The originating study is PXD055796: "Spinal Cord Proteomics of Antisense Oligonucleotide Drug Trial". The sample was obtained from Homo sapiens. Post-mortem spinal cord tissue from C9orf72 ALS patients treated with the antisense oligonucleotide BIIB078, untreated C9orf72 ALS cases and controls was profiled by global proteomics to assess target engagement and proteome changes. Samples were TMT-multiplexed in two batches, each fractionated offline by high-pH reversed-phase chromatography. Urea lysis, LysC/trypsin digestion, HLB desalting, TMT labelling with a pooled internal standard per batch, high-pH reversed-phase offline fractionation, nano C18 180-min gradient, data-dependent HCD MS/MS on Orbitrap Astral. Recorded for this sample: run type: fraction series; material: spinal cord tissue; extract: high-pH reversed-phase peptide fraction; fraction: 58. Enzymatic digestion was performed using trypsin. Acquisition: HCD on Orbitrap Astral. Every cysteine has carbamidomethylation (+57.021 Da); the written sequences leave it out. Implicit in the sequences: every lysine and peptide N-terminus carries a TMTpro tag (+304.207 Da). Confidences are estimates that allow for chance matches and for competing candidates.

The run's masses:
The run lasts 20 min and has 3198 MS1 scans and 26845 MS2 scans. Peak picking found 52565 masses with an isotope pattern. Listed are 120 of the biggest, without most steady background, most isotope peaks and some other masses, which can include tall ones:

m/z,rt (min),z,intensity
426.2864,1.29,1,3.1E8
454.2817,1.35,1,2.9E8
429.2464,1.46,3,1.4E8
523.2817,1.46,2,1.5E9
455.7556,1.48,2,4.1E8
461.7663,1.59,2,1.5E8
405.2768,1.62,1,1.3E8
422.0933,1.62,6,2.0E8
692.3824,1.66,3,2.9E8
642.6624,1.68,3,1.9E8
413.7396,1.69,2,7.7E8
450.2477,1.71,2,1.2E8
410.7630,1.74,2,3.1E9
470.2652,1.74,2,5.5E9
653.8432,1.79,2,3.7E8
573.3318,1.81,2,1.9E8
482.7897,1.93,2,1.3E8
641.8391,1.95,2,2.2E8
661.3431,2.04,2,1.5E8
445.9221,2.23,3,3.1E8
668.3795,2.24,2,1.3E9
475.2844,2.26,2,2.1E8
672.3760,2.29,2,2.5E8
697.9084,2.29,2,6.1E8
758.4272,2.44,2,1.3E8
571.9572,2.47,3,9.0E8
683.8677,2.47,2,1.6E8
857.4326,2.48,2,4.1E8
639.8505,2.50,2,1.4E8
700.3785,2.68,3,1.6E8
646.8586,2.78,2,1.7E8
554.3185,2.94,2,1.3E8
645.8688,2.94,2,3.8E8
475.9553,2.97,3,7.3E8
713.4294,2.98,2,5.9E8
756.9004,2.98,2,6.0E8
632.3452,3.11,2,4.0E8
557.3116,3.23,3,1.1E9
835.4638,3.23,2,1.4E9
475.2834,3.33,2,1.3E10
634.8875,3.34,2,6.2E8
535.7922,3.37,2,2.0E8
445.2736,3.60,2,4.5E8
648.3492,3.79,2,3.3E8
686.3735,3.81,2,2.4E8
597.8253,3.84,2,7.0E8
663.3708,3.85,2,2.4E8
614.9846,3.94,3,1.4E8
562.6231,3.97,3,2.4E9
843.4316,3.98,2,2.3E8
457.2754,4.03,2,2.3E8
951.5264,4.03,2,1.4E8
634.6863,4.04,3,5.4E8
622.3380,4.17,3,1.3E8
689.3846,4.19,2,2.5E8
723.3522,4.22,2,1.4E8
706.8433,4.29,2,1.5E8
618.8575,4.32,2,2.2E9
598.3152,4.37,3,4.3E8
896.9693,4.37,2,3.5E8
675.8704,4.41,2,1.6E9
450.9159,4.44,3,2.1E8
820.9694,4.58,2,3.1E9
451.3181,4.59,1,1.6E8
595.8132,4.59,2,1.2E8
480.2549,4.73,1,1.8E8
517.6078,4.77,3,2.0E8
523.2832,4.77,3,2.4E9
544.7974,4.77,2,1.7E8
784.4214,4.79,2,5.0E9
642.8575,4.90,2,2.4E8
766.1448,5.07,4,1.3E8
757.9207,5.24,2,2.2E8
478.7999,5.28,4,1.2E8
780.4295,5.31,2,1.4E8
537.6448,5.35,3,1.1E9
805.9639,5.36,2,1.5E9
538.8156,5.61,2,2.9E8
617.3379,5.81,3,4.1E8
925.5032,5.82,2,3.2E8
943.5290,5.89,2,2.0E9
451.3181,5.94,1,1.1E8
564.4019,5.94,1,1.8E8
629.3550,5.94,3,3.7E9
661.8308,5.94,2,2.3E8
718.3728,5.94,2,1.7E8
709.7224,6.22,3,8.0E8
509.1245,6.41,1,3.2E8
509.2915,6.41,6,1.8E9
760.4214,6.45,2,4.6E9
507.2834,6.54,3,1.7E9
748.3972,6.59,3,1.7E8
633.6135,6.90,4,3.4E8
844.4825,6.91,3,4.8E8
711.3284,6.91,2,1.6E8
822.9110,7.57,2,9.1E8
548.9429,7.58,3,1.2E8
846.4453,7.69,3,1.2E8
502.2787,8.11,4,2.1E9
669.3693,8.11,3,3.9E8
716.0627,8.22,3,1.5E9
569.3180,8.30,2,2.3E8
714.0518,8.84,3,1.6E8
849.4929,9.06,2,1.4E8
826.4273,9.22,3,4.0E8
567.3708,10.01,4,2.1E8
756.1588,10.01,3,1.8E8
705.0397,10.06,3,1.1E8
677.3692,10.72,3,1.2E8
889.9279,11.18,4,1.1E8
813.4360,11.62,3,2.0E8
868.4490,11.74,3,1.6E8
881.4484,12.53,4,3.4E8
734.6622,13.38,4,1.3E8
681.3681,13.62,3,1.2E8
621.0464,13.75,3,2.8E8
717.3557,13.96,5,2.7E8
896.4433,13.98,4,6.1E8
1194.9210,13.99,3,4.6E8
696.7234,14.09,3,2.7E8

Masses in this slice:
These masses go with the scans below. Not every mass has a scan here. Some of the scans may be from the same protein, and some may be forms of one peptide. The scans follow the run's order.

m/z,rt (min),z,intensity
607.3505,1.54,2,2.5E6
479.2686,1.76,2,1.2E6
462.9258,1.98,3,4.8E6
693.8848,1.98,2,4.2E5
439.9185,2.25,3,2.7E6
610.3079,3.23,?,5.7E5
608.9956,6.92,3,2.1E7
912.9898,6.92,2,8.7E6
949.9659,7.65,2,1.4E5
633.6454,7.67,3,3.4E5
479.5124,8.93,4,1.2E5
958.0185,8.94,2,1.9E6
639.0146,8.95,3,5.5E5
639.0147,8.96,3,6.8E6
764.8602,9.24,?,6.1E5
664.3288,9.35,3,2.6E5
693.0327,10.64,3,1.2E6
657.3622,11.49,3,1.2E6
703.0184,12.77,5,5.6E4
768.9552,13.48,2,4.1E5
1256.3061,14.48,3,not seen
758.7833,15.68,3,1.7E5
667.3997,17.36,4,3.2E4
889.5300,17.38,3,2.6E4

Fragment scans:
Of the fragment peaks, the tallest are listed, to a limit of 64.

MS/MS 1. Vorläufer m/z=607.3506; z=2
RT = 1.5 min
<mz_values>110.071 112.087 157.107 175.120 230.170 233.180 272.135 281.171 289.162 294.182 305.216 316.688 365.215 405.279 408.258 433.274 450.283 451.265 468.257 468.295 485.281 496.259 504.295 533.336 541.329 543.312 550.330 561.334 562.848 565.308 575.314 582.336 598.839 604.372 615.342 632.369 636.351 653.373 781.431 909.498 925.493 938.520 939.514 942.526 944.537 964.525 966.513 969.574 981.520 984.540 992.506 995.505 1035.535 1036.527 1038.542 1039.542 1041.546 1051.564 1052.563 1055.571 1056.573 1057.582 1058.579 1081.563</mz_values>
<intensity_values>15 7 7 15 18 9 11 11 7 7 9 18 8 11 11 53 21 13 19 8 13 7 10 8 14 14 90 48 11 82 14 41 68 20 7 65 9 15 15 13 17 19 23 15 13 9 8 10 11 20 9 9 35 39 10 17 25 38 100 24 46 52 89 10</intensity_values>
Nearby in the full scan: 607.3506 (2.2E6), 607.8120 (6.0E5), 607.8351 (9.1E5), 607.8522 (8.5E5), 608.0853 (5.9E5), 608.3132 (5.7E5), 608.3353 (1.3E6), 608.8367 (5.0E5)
Ions assigned:
289.162 y2 +RN
485.281 y4 +PV
582.336 y5 +P
653.373 y6 +A
781.431 y7 +Q
433.274 b1 +Q
561.334 b2 +Q
632.369 b3 +A
541.329 b7++
272.135 y2-NH3
468.257 y4-NH3
565.308 y5-NH3
636.351 y6-NH3
615.342 b3-NH3
405.279 a1
533.336 a2
604.372 a3
598.839 prec-NH3++
294.182 PPV internal
450.283 PPVR internal
112.087 imm R-NH3
305.216 whole tag
Peptide candidates:
  QQAPPVRN: 0.99
Protein: Dihydropyrimidinase-related protein 2 (DPYSL2, Q16555)

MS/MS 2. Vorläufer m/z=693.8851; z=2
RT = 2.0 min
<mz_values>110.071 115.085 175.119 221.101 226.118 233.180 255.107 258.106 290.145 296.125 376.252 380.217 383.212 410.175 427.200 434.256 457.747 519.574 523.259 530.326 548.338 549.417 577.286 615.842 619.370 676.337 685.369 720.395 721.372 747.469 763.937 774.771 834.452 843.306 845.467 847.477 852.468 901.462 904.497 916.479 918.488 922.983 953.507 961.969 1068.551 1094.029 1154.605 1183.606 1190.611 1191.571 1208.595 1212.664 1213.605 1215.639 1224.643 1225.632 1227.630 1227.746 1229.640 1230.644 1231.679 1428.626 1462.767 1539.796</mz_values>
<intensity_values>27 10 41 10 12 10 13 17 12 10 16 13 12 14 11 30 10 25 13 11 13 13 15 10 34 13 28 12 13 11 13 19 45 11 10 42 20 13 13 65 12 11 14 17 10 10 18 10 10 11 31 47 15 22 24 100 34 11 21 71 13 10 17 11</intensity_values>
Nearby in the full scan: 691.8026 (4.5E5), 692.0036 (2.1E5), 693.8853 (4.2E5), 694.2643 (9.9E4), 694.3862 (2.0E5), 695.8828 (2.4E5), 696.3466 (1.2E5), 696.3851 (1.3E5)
Ions assigned:
175.119 y1 +R
290.145 y2 +D
427.200 y3 +H
852.468 y7
953.507 y8 +T
434.256 b1 +E
847.477 b5
1212.664 b8 +LHD
410.175 y3-NH3
523.259 y4-NH3
721.372 y6-H2O
834.452 y7-H2O
685.369 prec-NH3++
110.071 imm H
Peptide candidates:
  ETLQALHDR: 0.99
Protein: Carnosine synthase 1 (CARNS1, A5YM72)

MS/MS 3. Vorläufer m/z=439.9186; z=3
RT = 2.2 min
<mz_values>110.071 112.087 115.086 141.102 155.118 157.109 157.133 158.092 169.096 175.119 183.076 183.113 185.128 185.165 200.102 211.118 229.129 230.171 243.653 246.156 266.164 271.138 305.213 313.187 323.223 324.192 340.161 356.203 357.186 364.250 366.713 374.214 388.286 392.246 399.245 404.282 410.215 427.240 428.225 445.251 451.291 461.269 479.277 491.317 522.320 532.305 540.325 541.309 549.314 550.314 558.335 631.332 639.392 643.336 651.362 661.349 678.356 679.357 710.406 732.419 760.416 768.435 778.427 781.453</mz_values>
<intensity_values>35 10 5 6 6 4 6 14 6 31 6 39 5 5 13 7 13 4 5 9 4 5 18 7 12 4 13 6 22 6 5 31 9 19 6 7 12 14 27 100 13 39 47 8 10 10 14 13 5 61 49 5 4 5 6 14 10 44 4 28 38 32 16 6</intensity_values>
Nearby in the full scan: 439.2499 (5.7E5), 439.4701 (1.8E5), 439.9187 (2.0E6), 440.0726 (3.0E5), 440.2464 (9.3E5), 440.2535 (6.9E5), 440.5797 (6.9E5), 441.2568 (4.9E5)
Ions assigned: nothing assigned
Peptide candidates: no reliable match

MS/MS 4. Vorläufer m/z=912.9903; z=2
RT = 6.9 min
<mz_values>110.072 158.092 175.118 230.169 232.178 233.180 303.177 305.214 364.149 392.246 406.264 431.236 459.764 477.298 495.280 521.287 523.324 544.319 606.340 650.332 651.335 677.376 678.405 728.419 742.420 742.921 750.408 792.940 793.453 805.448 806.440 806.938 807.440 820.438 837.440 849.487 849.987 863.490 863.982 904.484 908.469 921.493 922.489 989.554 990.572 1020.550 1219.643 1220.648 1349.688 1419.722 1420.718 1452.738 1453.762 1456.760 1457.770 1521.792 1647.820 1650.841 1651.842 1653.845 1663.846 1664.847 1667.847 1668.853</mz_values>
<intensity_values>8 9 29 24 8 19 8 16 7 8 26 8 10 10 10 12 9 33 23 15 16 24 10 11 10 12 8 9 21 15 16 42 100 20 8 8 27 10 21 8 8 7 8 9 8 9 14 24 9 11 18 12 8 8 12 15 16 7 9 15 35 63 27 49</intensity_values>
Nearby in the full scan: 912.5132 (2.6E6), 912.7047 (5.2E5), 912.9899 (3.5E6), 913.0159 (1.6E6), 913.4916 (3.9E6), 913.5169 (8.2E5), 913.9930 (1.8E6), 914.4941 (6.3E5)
Ions assigned:
175.118 y1 +R
303.177 y3 +GA
431.236 y4 +Q
544.319 y5 +L
1020.550 y9
1219.643 y11 +AQ
1419.722 y13 +AE
406.264 b1 +T
477.298 b2 +A
606.340 b3 +E
677.376 b4 +A
989.554 b7 +QLA
158.092 y1-NH3
904.484 prec-NH3++
364.149 AYE internal
305.214 whole tag
1420.718 y13 iso1
Peptide candidates:
  TAEAQLAYELQGAR: 0.99
Protein: Flotillin-2 (FLOT2, Q14254)

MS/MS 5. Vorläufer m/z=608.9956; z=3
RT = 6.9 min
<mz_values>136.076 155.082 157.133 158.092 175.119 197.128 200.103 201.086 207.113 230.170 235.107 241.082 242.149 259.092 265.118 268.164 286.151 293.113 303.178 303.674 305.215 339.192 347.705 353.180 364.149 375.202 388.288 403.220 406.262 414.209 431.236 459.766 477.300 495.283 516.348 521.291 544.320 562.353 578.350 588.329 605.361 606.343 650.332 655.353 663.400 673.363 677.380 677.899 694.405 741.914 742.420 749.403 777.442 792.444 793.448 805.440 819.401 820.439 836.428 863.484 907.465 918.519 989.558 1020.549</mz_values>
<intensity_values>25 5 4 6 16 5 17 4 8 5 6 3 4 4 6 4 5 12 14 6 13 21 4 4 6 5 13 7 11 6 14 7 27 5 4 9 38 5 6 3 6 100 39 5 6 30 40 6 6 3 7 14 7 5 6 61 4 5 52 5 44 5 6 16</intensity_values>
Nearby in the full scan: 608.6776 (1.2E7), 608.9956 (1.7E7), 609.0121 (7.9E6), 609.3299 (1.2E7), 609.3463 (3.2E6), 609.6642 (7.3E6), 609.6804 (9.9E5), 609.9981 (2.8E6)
Same neutral mass as scan 4, at another charge and at about the same time. Recurring here: scan 4's b3, b4, b7, y1, y3, y4, y5 and y9.
Ions assigned:
175.119 y1 +R
303.178 y3 +GA
431.236 y4 +Q
544.320 y5 +L
673.363 y6 +E
836.428 y7 +Y
907.465 y8 +A
1020.549 y9 +L
406.262 b1 +T
477.300 b2 +A
606.343 b3 +E
677.380 b4 +A
805.440 b5 +Q
918.519 b6 +L
989.558 b7 +A
158.092 y1-NH3
286.151 y3-NH3
414.209 y4-NH3
655.353 y6-H2O
819.401 y7-NH3
588.329 b3-H2O
578.350 a3
777.442 a5
200.103 AQ internal
201.086 AE internal
207.113 AY-CO internal
235.107 AY internal
242.149 QL internal
265.118 YE-CO internal
293.113 YE internal
364.149 AYE internal
136.076 imm Y
305.215 whole tag
Peptide candidates:
  TAEAQLAYELQGAR: 0.99
Protein: Flotillin-2 (FLOT2, Q14254)

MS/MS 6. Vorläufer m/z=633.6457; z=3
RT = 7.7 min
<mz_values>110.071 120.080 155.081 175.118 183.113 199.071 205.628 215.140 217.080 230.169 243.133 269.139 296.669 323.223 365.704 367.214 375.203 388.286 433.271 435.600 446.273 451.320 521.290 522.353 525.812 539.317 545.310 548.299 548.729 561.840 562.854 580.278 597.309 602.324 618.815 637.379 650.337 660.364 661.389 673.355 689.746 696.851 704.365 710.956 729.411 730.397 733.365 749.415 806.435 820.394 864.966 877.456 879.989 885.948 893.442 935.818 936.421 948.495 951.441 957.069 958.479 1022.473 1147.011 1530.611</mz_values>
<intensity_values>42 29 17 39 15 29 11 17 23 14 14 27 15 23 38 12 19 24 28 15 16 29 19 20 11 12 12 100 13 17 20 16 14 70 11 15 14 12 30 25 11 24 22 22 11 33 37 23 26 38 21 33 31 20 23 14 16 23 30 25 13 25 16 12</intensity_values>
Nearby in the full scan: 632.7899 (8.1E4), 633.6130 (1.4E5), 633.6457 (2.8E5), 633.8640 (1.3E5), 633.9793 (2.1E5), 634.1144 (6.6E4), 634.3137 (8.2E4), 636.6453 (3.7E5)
Ions assigned:
175.118 y1 +R
545.310 y4 +ELQ
602.324 y5 +G
733.365 y6 +M
820.394 y7 +S
951.441 y8 +M
1022.473 y9 +A
433.271 b1 +Q
548.299 b2 +D
661.389 b3 +L
877.456 b5 +SE
948.495 b6 +A
730.397 b4-H2O
Peptide candidates:
  QDLSEAMSMGELQR: 0.99
Protein: ADP-ribosylation factor-like protein 10 (ARL10, Q8N8L6)

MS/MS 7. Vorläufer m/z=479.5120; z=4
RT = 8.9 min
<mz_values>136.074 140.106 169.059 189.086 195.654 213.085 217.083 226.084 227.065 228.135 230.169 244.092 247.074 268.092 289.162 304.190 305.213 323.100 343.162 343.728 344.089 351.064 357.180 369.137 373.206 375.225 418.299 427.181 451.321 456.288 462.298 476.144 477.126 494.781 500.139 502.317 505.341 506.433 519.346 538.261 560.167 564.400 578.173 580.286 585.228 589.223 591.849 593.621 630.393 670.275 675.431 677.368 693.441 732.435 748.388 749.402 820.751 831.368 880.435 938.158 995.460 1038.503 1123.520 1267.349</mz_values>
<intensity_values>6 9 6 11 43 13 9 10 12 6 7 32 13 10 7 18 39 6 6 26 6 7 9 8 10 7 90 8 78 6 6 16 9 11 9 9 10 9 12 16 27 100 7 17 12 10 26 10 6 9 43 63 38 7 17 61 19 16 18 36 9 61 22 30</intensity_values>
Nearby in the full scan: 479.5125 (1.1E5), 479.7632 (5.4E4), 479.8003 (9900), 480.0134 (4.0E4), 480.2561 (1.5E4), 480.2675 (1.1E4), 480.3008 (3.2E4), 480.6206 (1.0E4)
Ions assigned:
451.321 y1 +K
564.400 y2 +L
693.441 y3 +E
418.299 b1 +I
519.346 b2 +T
749.402 b4 +DD
880.435 b5 +M
995.460 b6 +D
1123.520 b7 +Q
675.431 y3-H2O
343.162 DQV internal
477.126 DDMD internal
305.213 whole tag
Peptide candidates:
  ITDDMDQVELK: 0.99
Protein: DnaJ homolog subfamily A member 4 (DNAJA4, Q8WW22)

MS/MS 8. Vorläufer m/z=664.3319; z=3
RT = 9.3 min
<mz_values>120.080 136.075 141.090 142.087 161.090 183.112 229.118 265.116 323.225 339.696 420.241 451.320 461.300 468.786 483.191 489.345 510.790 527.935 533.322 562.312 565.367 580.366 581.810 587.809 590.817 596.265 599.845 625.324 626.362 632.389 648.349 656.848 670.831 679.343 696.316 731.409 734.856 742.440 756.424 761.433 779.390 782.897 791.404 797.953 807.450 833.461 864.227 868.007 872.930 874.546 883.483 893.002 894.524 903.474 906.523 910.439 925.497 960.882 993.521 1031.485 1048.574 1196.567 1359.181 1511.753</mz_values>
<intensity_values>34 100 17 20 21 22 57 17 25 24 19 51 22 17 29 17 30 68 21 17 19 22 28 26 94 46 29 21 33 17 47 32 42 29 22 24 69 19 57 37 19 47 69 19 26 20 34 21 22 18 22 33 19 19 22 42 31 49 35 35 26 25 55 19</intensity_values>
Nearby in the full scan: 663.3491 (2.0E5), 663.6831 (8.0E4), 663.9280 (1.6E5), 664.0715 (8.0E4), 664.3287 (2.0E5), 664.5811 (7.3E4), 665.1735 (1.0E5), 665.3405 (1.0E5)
Ions assigned:
420.241 b1 +D
590.817 b7++
670.831 b8++ +C
734.856 b9++ +Q
791.404 b10++ +I
872.930 b11++ +Y
229.118 y2-H2O
833.461 b4-H2O
1048.574 b6-NH3
581.810 b7-H2O++
782.897 b10-NH3++
120.080 imm F
136.075 imm Y
Peptide candidates:
  DRFQLTDCQIYEV: 0.99
Protein: Dihydropyrimidinase-related protein 2 (DPYSL2, Q16555)

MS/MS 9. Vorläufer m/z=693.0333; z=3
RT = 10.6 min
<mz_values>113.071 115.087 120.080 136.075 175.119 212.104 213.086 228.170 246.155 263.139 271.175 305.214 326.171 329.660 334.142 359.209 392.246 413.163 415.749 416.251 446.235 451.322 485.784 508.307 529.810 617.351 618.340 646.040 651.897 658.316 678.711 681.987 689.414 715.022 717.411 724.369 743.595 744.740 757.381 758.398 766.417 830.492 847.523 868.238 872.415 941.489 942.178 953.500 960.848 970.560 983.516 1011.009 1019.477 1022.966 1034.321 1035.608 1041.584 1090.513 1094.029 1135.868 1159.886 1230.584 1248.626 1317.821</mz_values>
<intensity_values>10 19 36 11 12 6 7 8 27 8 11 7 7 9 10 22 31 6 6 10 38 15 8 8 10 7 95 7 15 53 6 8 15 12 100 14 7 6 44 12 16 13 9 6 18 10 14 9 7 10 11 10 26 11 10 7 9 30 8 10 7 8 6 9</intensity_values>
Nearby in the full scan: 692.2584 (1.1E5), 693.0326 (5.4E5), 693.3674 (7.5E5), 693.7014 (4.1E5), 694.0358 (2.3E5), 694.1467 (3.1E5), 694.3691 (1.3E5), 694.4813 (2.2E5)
Ions assigned:
175.119 y1 +R
246.155 y2 +A
446.235 y4 +AE
658.316 y6 +PD
329.660 y6++
757.381 y7 +V
872.415 y8 +D
1019.477 y9 +F
1090.513 y10 +A
392.246 b1 +S
618.340 b3 +PE
717.411 b4 +V
830.492 b5 +L
689.414 a4
213.086 PD internal
326.171 PEV internal
334.142 AFD internal
413.163 PDAE internal
120.080 imm F
305.214 whole tag
Peptide candidates:
  SPEVLRAFDVPDAEAR selected as M+1: 0.90
Protein: Chloride channel CLIC-like protein 1 (CLCC1, Q96S66)

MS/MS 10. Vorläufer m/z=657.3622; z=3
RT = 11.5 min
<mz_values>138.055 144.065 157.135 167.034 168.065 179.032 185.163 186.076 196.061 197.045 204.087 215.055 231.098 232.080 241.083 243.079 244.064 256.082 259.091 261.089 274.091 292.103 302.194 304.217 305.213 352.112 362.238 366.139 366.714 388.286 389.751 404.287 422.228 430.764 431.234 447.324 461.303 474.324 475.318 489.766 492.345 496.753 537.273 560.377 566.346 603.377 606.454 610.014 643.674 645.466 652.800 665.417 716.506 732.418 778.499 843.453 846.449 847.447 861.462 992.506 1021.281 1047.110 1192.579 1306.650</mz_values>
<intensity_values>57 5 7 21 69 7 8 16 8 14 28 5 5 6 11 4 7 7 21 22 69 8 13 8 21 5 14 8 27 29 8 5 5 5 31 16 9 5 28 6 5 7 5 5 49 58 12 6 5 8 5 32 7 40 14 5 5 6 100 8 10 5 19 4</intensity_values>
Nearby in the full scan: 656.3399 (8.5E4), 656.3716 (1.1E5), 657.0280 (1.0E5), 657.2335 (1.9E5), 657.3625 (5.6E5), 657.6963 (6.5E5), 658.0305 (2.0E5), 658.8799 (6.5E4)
Ions assigned:
566.346 y2 +KD
665.417 y3 +V
778.499 y4 +L
389.751 y4++
362.238 b1 +G
475.318 b2 +I
603.377 b3 +Q
732.418 b4 +E
861.462 b5 +E
992.506 b6 +M
1192.579 b8 +EA
843.453 b5-H2O
447.324 a2
305.213 whole tag
Peptide candidates:
  GIQEEMEALVKD: 0.99
Protein: Dihydropyrimidinase-related protein 2 (DPYSL2, Q16555)

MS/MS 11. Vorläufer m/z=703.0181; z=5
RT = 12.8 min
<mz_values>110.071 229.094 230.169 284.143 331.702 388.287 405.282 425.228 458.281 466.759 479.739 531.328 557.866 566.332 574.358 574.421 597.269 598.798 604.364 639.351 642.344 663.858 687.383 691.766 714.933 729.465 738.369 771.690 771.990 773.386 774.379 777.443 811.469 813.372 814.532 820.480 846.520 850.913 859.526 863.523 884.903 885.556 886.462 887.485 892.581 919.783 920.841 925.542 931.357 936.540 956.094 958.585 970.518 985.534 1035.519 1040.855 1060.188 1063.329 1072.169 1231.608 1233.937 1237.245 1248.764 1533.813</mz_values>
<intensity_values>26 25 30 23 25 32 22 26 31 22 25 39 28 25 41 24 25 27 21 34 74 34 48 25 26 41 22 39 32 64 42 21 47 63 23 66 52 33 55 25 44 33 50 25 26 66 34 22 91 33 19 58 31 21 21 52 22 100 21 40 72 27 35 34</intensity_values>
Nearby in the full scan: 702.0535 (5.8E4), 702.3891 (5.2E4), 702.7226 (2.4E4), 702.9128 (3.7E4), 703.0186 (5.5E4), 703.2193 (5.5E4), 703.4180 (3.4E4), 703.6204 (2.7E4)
Ions assigned:
557.866 y5++
642.344 b3 +SYS
773.386 b4 +M
886.462 b5 +I
985.534 b6 +V
936.540 b11++
Peptide candidates:
  SYSMIVNNLLKPISVEGSSKK: 0.90
Protein: Calcyclin-binding protein (CACYBP, Q9HB71)

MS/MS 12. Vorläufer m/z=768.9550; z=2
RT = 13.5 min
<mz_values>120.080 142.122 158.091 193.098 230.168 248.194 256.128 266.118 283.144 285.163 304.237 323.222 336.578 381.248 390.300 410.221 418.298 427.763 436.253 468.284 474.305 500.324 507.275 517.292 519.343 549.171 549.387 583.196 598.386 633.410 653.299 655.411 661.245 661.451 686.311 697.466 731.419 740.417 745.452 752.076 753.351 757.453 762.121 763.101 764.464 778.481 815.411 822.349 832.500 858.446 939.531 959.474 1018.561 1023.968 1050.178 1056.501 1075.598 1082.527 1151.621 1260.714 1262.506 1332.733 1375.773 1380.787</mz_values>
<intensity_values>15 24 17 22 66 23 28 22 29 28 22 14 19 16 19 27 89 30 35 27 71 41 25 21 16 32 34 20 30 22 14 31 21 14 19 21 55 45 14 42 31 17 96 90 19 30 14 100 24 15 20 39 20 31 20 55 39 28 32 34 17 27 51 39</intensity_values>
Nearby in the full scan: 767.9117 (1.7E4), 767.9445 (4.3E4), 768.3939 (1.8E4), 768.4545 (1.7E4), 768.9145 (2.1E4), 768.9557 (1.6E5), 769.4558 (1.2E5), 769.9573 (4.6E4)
Ions assigned:
598.386 y2 +FK
745.452 y3 +F
832.500 y4 +S
1018.561 y5 +W
418.298 b1 +L
519.343 b2 +T
939.531 b5 +WSF
390.300 a1
120.080 imm F
Peptide candidates:
  LTWSFFK: 0.90
Protein: Man(5)GlcNAc(2)-PP-dolichol translocation protein RFT1 (RFT1, Q96AA3)

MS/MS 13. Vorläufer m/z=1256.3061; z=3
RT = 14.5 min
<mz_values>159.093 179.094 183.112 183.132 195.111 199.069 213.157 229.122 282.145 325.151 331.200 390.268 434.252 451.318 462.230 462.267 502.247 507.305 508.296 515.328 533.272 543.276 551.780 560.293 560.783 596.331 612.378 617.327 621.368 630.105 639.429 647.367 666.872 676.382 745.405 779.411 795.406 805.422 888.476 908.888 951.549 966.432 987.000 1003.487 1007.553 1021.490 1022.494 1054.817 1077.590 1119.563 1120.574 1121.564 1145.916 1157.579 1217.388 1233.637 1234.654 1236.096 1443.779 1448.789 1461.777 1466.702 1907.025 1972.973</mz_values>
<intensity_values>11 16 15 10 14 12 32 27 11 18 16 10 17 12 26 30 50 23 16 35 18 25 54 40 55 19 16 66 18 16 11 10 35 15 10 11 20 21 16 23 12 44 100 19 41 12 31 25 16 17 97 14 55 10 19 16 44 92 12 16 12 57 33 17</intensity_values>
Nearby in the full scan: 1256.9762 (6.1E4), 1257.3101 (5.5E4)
Ions assigned:
515.328 y5
612.378 y6 +P
1007.553 y11
1466.702 y15
1972.973 y20
987.000 y20++
676.382 b3 +LEE
805.422 b4 +E
1021.490 b6 +ES
1120.574 b7 +V
1233.637 b8 +L
1461.777 b10 +VE
1003.487 b6-H2O
1443.779 b10-H2O
282.145 PSP internal
Peptide candidates:
  LEEEESVLVEAVYPPAQLPCSDGPSPGPGLAVR: 0.90
Protein: Carnosine synthase 1 (CARNS1, A5YM72)

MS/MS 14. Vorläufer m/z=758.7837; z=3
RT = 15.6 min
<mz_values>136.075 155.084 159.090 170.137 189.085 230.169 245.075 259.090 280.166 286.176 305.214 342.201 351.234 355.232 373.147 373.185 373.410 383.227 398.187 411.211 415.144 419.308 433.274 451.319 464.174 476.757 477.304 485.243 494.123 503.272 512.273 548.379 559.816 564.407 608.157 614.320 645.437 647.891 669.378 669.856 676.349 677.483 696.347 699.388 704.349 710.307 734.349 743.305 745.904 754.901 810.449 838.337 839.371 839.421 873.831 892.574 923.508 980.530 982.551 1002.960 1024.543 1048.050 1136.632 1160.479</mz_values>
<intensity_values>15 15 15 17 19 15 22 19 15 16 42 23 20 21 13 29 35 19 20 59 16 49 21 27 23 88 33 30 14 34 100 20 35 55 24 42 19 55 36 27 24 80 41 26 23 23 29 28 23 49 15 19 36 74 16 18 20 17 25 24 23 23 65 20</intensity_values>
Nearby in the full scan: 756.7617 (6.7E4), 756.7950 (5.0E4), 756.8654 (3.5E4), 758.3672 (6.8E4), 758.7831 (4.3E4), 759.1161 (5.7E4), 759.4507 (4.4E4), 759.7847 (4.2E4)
Ions assigned:
451.319 y1 +K
564.407 y2 +L
677.483 y3 +L
892.574 y6 +GSA
839.421 b5
1136.632 b8 +LAL
305.214 whole tag
Peptide candidates:
  MTSTNLALVFGSALLK: 0.90
Protein: Rho GTPase-activating protein 36 (ARHGAP36, Q6ZRI8)

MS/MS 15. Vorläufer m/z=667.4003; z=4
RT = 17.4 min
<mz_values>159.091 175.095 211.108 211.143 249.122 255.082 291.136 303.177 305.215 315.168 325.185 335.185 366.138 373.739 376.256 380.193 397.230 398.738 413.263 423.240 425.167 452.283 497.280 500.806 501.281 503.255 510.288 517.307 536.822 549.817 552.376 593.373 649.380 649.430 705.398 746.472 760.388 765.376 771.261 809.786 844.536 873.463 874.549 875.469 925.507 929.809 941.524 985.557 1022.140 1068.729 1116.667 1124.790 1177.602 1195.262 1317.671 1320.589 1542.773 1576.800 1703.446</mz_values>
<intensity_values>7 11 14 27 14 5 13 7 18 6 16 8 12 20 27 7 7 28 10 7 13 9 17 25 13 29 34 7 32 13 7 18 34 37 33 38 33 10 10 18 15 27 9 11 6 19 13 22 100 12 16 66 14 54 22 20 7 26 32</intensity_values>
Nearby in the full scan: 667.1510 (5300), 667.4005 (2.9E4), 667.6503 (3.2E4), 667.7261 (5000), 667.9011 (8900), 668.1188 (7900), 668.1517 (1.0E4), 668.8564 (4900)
Ions assigned:
552.376 y2 +TK
649.430 y3 +P
746.472 y4 +P
373.739 y4++
760.388 b3 +YYE
873.463 b4 +L
159.091 imm W
305.215 whole tag
Peptide candidates:
  YYELLLVNPIWLVPPTK: 0.85
Protein: Chloride channel CLIC-like protein 1 (CLCC1, Q96S66)

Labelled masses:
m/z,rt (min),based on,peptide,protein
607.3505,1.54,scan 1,QQAPPVRN,DPYSL2
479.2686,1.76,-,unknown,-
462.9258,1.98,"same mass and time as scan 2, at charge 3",ETLQALHDR,CARNS1
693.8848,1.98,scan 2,ETLQALHDR,CARNS1
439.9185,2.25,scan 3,unknown,-
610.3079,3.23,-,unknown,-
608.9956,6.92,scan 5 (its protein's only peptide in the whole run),TAEAQLAYELQGAR,FLOT2 (rests on one peptide)
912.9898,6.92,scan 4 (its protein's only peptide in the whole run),TAEAQLAYELQGAR,FLOT2 (rests on one peptide)
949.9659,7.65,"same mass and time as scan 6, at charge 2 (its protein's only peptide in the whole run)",QDLSEAMSMGELQR,ARL10 (rests on one peptide)
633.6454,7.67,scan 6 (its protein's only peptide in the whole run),QDLSEAMSMGELQR,ARL10 (rests on one peptide)
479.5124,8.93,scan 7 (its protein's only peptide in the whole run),ITDDMDQVELK,DNAJA4 (rests on one peptide)
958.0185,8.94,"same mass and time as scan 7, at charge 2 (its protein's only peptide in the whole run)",ITDDMDQVELK,DNAJA4 (rests on one peptide)
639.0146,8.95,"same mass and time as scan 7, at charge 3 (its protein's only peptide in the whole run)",ITDDMDQVELK,DNAJA4 (rests on one peptide)
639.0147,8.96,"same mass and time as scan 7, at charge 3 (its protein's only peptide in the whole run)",ITDDMDQVELK,DNAJA4 (rests on one peptide)
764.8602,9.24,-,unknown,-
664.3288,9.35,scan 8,DRFQLTDCQIYEV,DPYSL2
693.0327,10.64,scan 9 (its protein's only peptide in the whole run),SPEVLRAFDVPDAEAR selected as M+1,CLCC1 (rests on one peptide)
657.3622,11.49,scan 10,GIQEEMEALVKD,DPYSL2
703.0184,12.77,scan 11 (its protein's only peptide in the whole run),SYSMIVNNLLKPISVEGSSKK,CACYBP (rests on one peptide)
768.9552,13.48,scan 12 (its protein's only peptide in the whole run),LTWSFFK,RFT1 (rests on one peptide)
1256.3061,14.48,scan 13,LEEEESVLVEAVYPPAQLPCSDGPSPGPGLAVR,CARNS1
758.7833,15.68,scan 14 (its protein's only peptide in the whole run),MTSTNLALVFGSALLK,ARHGAP36 (rests on one peptide)
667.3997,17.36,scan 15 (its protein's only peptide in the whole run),YYELLLVNPIWLVPPTK,CLCC1 (rests on one peptide)
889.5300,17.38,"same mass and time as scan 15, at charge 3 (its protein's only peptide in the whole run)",YYELLLVNPIWLVPPTK,CLCC1 (rests on one peptide)

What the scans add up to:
- Scans 1, 8 and 10: 3 peptides of Dihydropyrimidinase-related protein 2 (DPYSL2, Q16555). These scans cover residues 147-158, 172-184 and 526-533 of its 572 residues.
- Scans 2 and 13: 2 peptides of Carnosine synthase 1 (CARNS1, A5YM72). These scans cover residues 199-231 and 757-765 of its 827 residues.
- Scans 9 and 15: 2 peptides of Chloride channel CLIC-like protein 1 (CLCC1, Q96S66). These scans cover residues 282-298 and 438-453 of its 551 residues.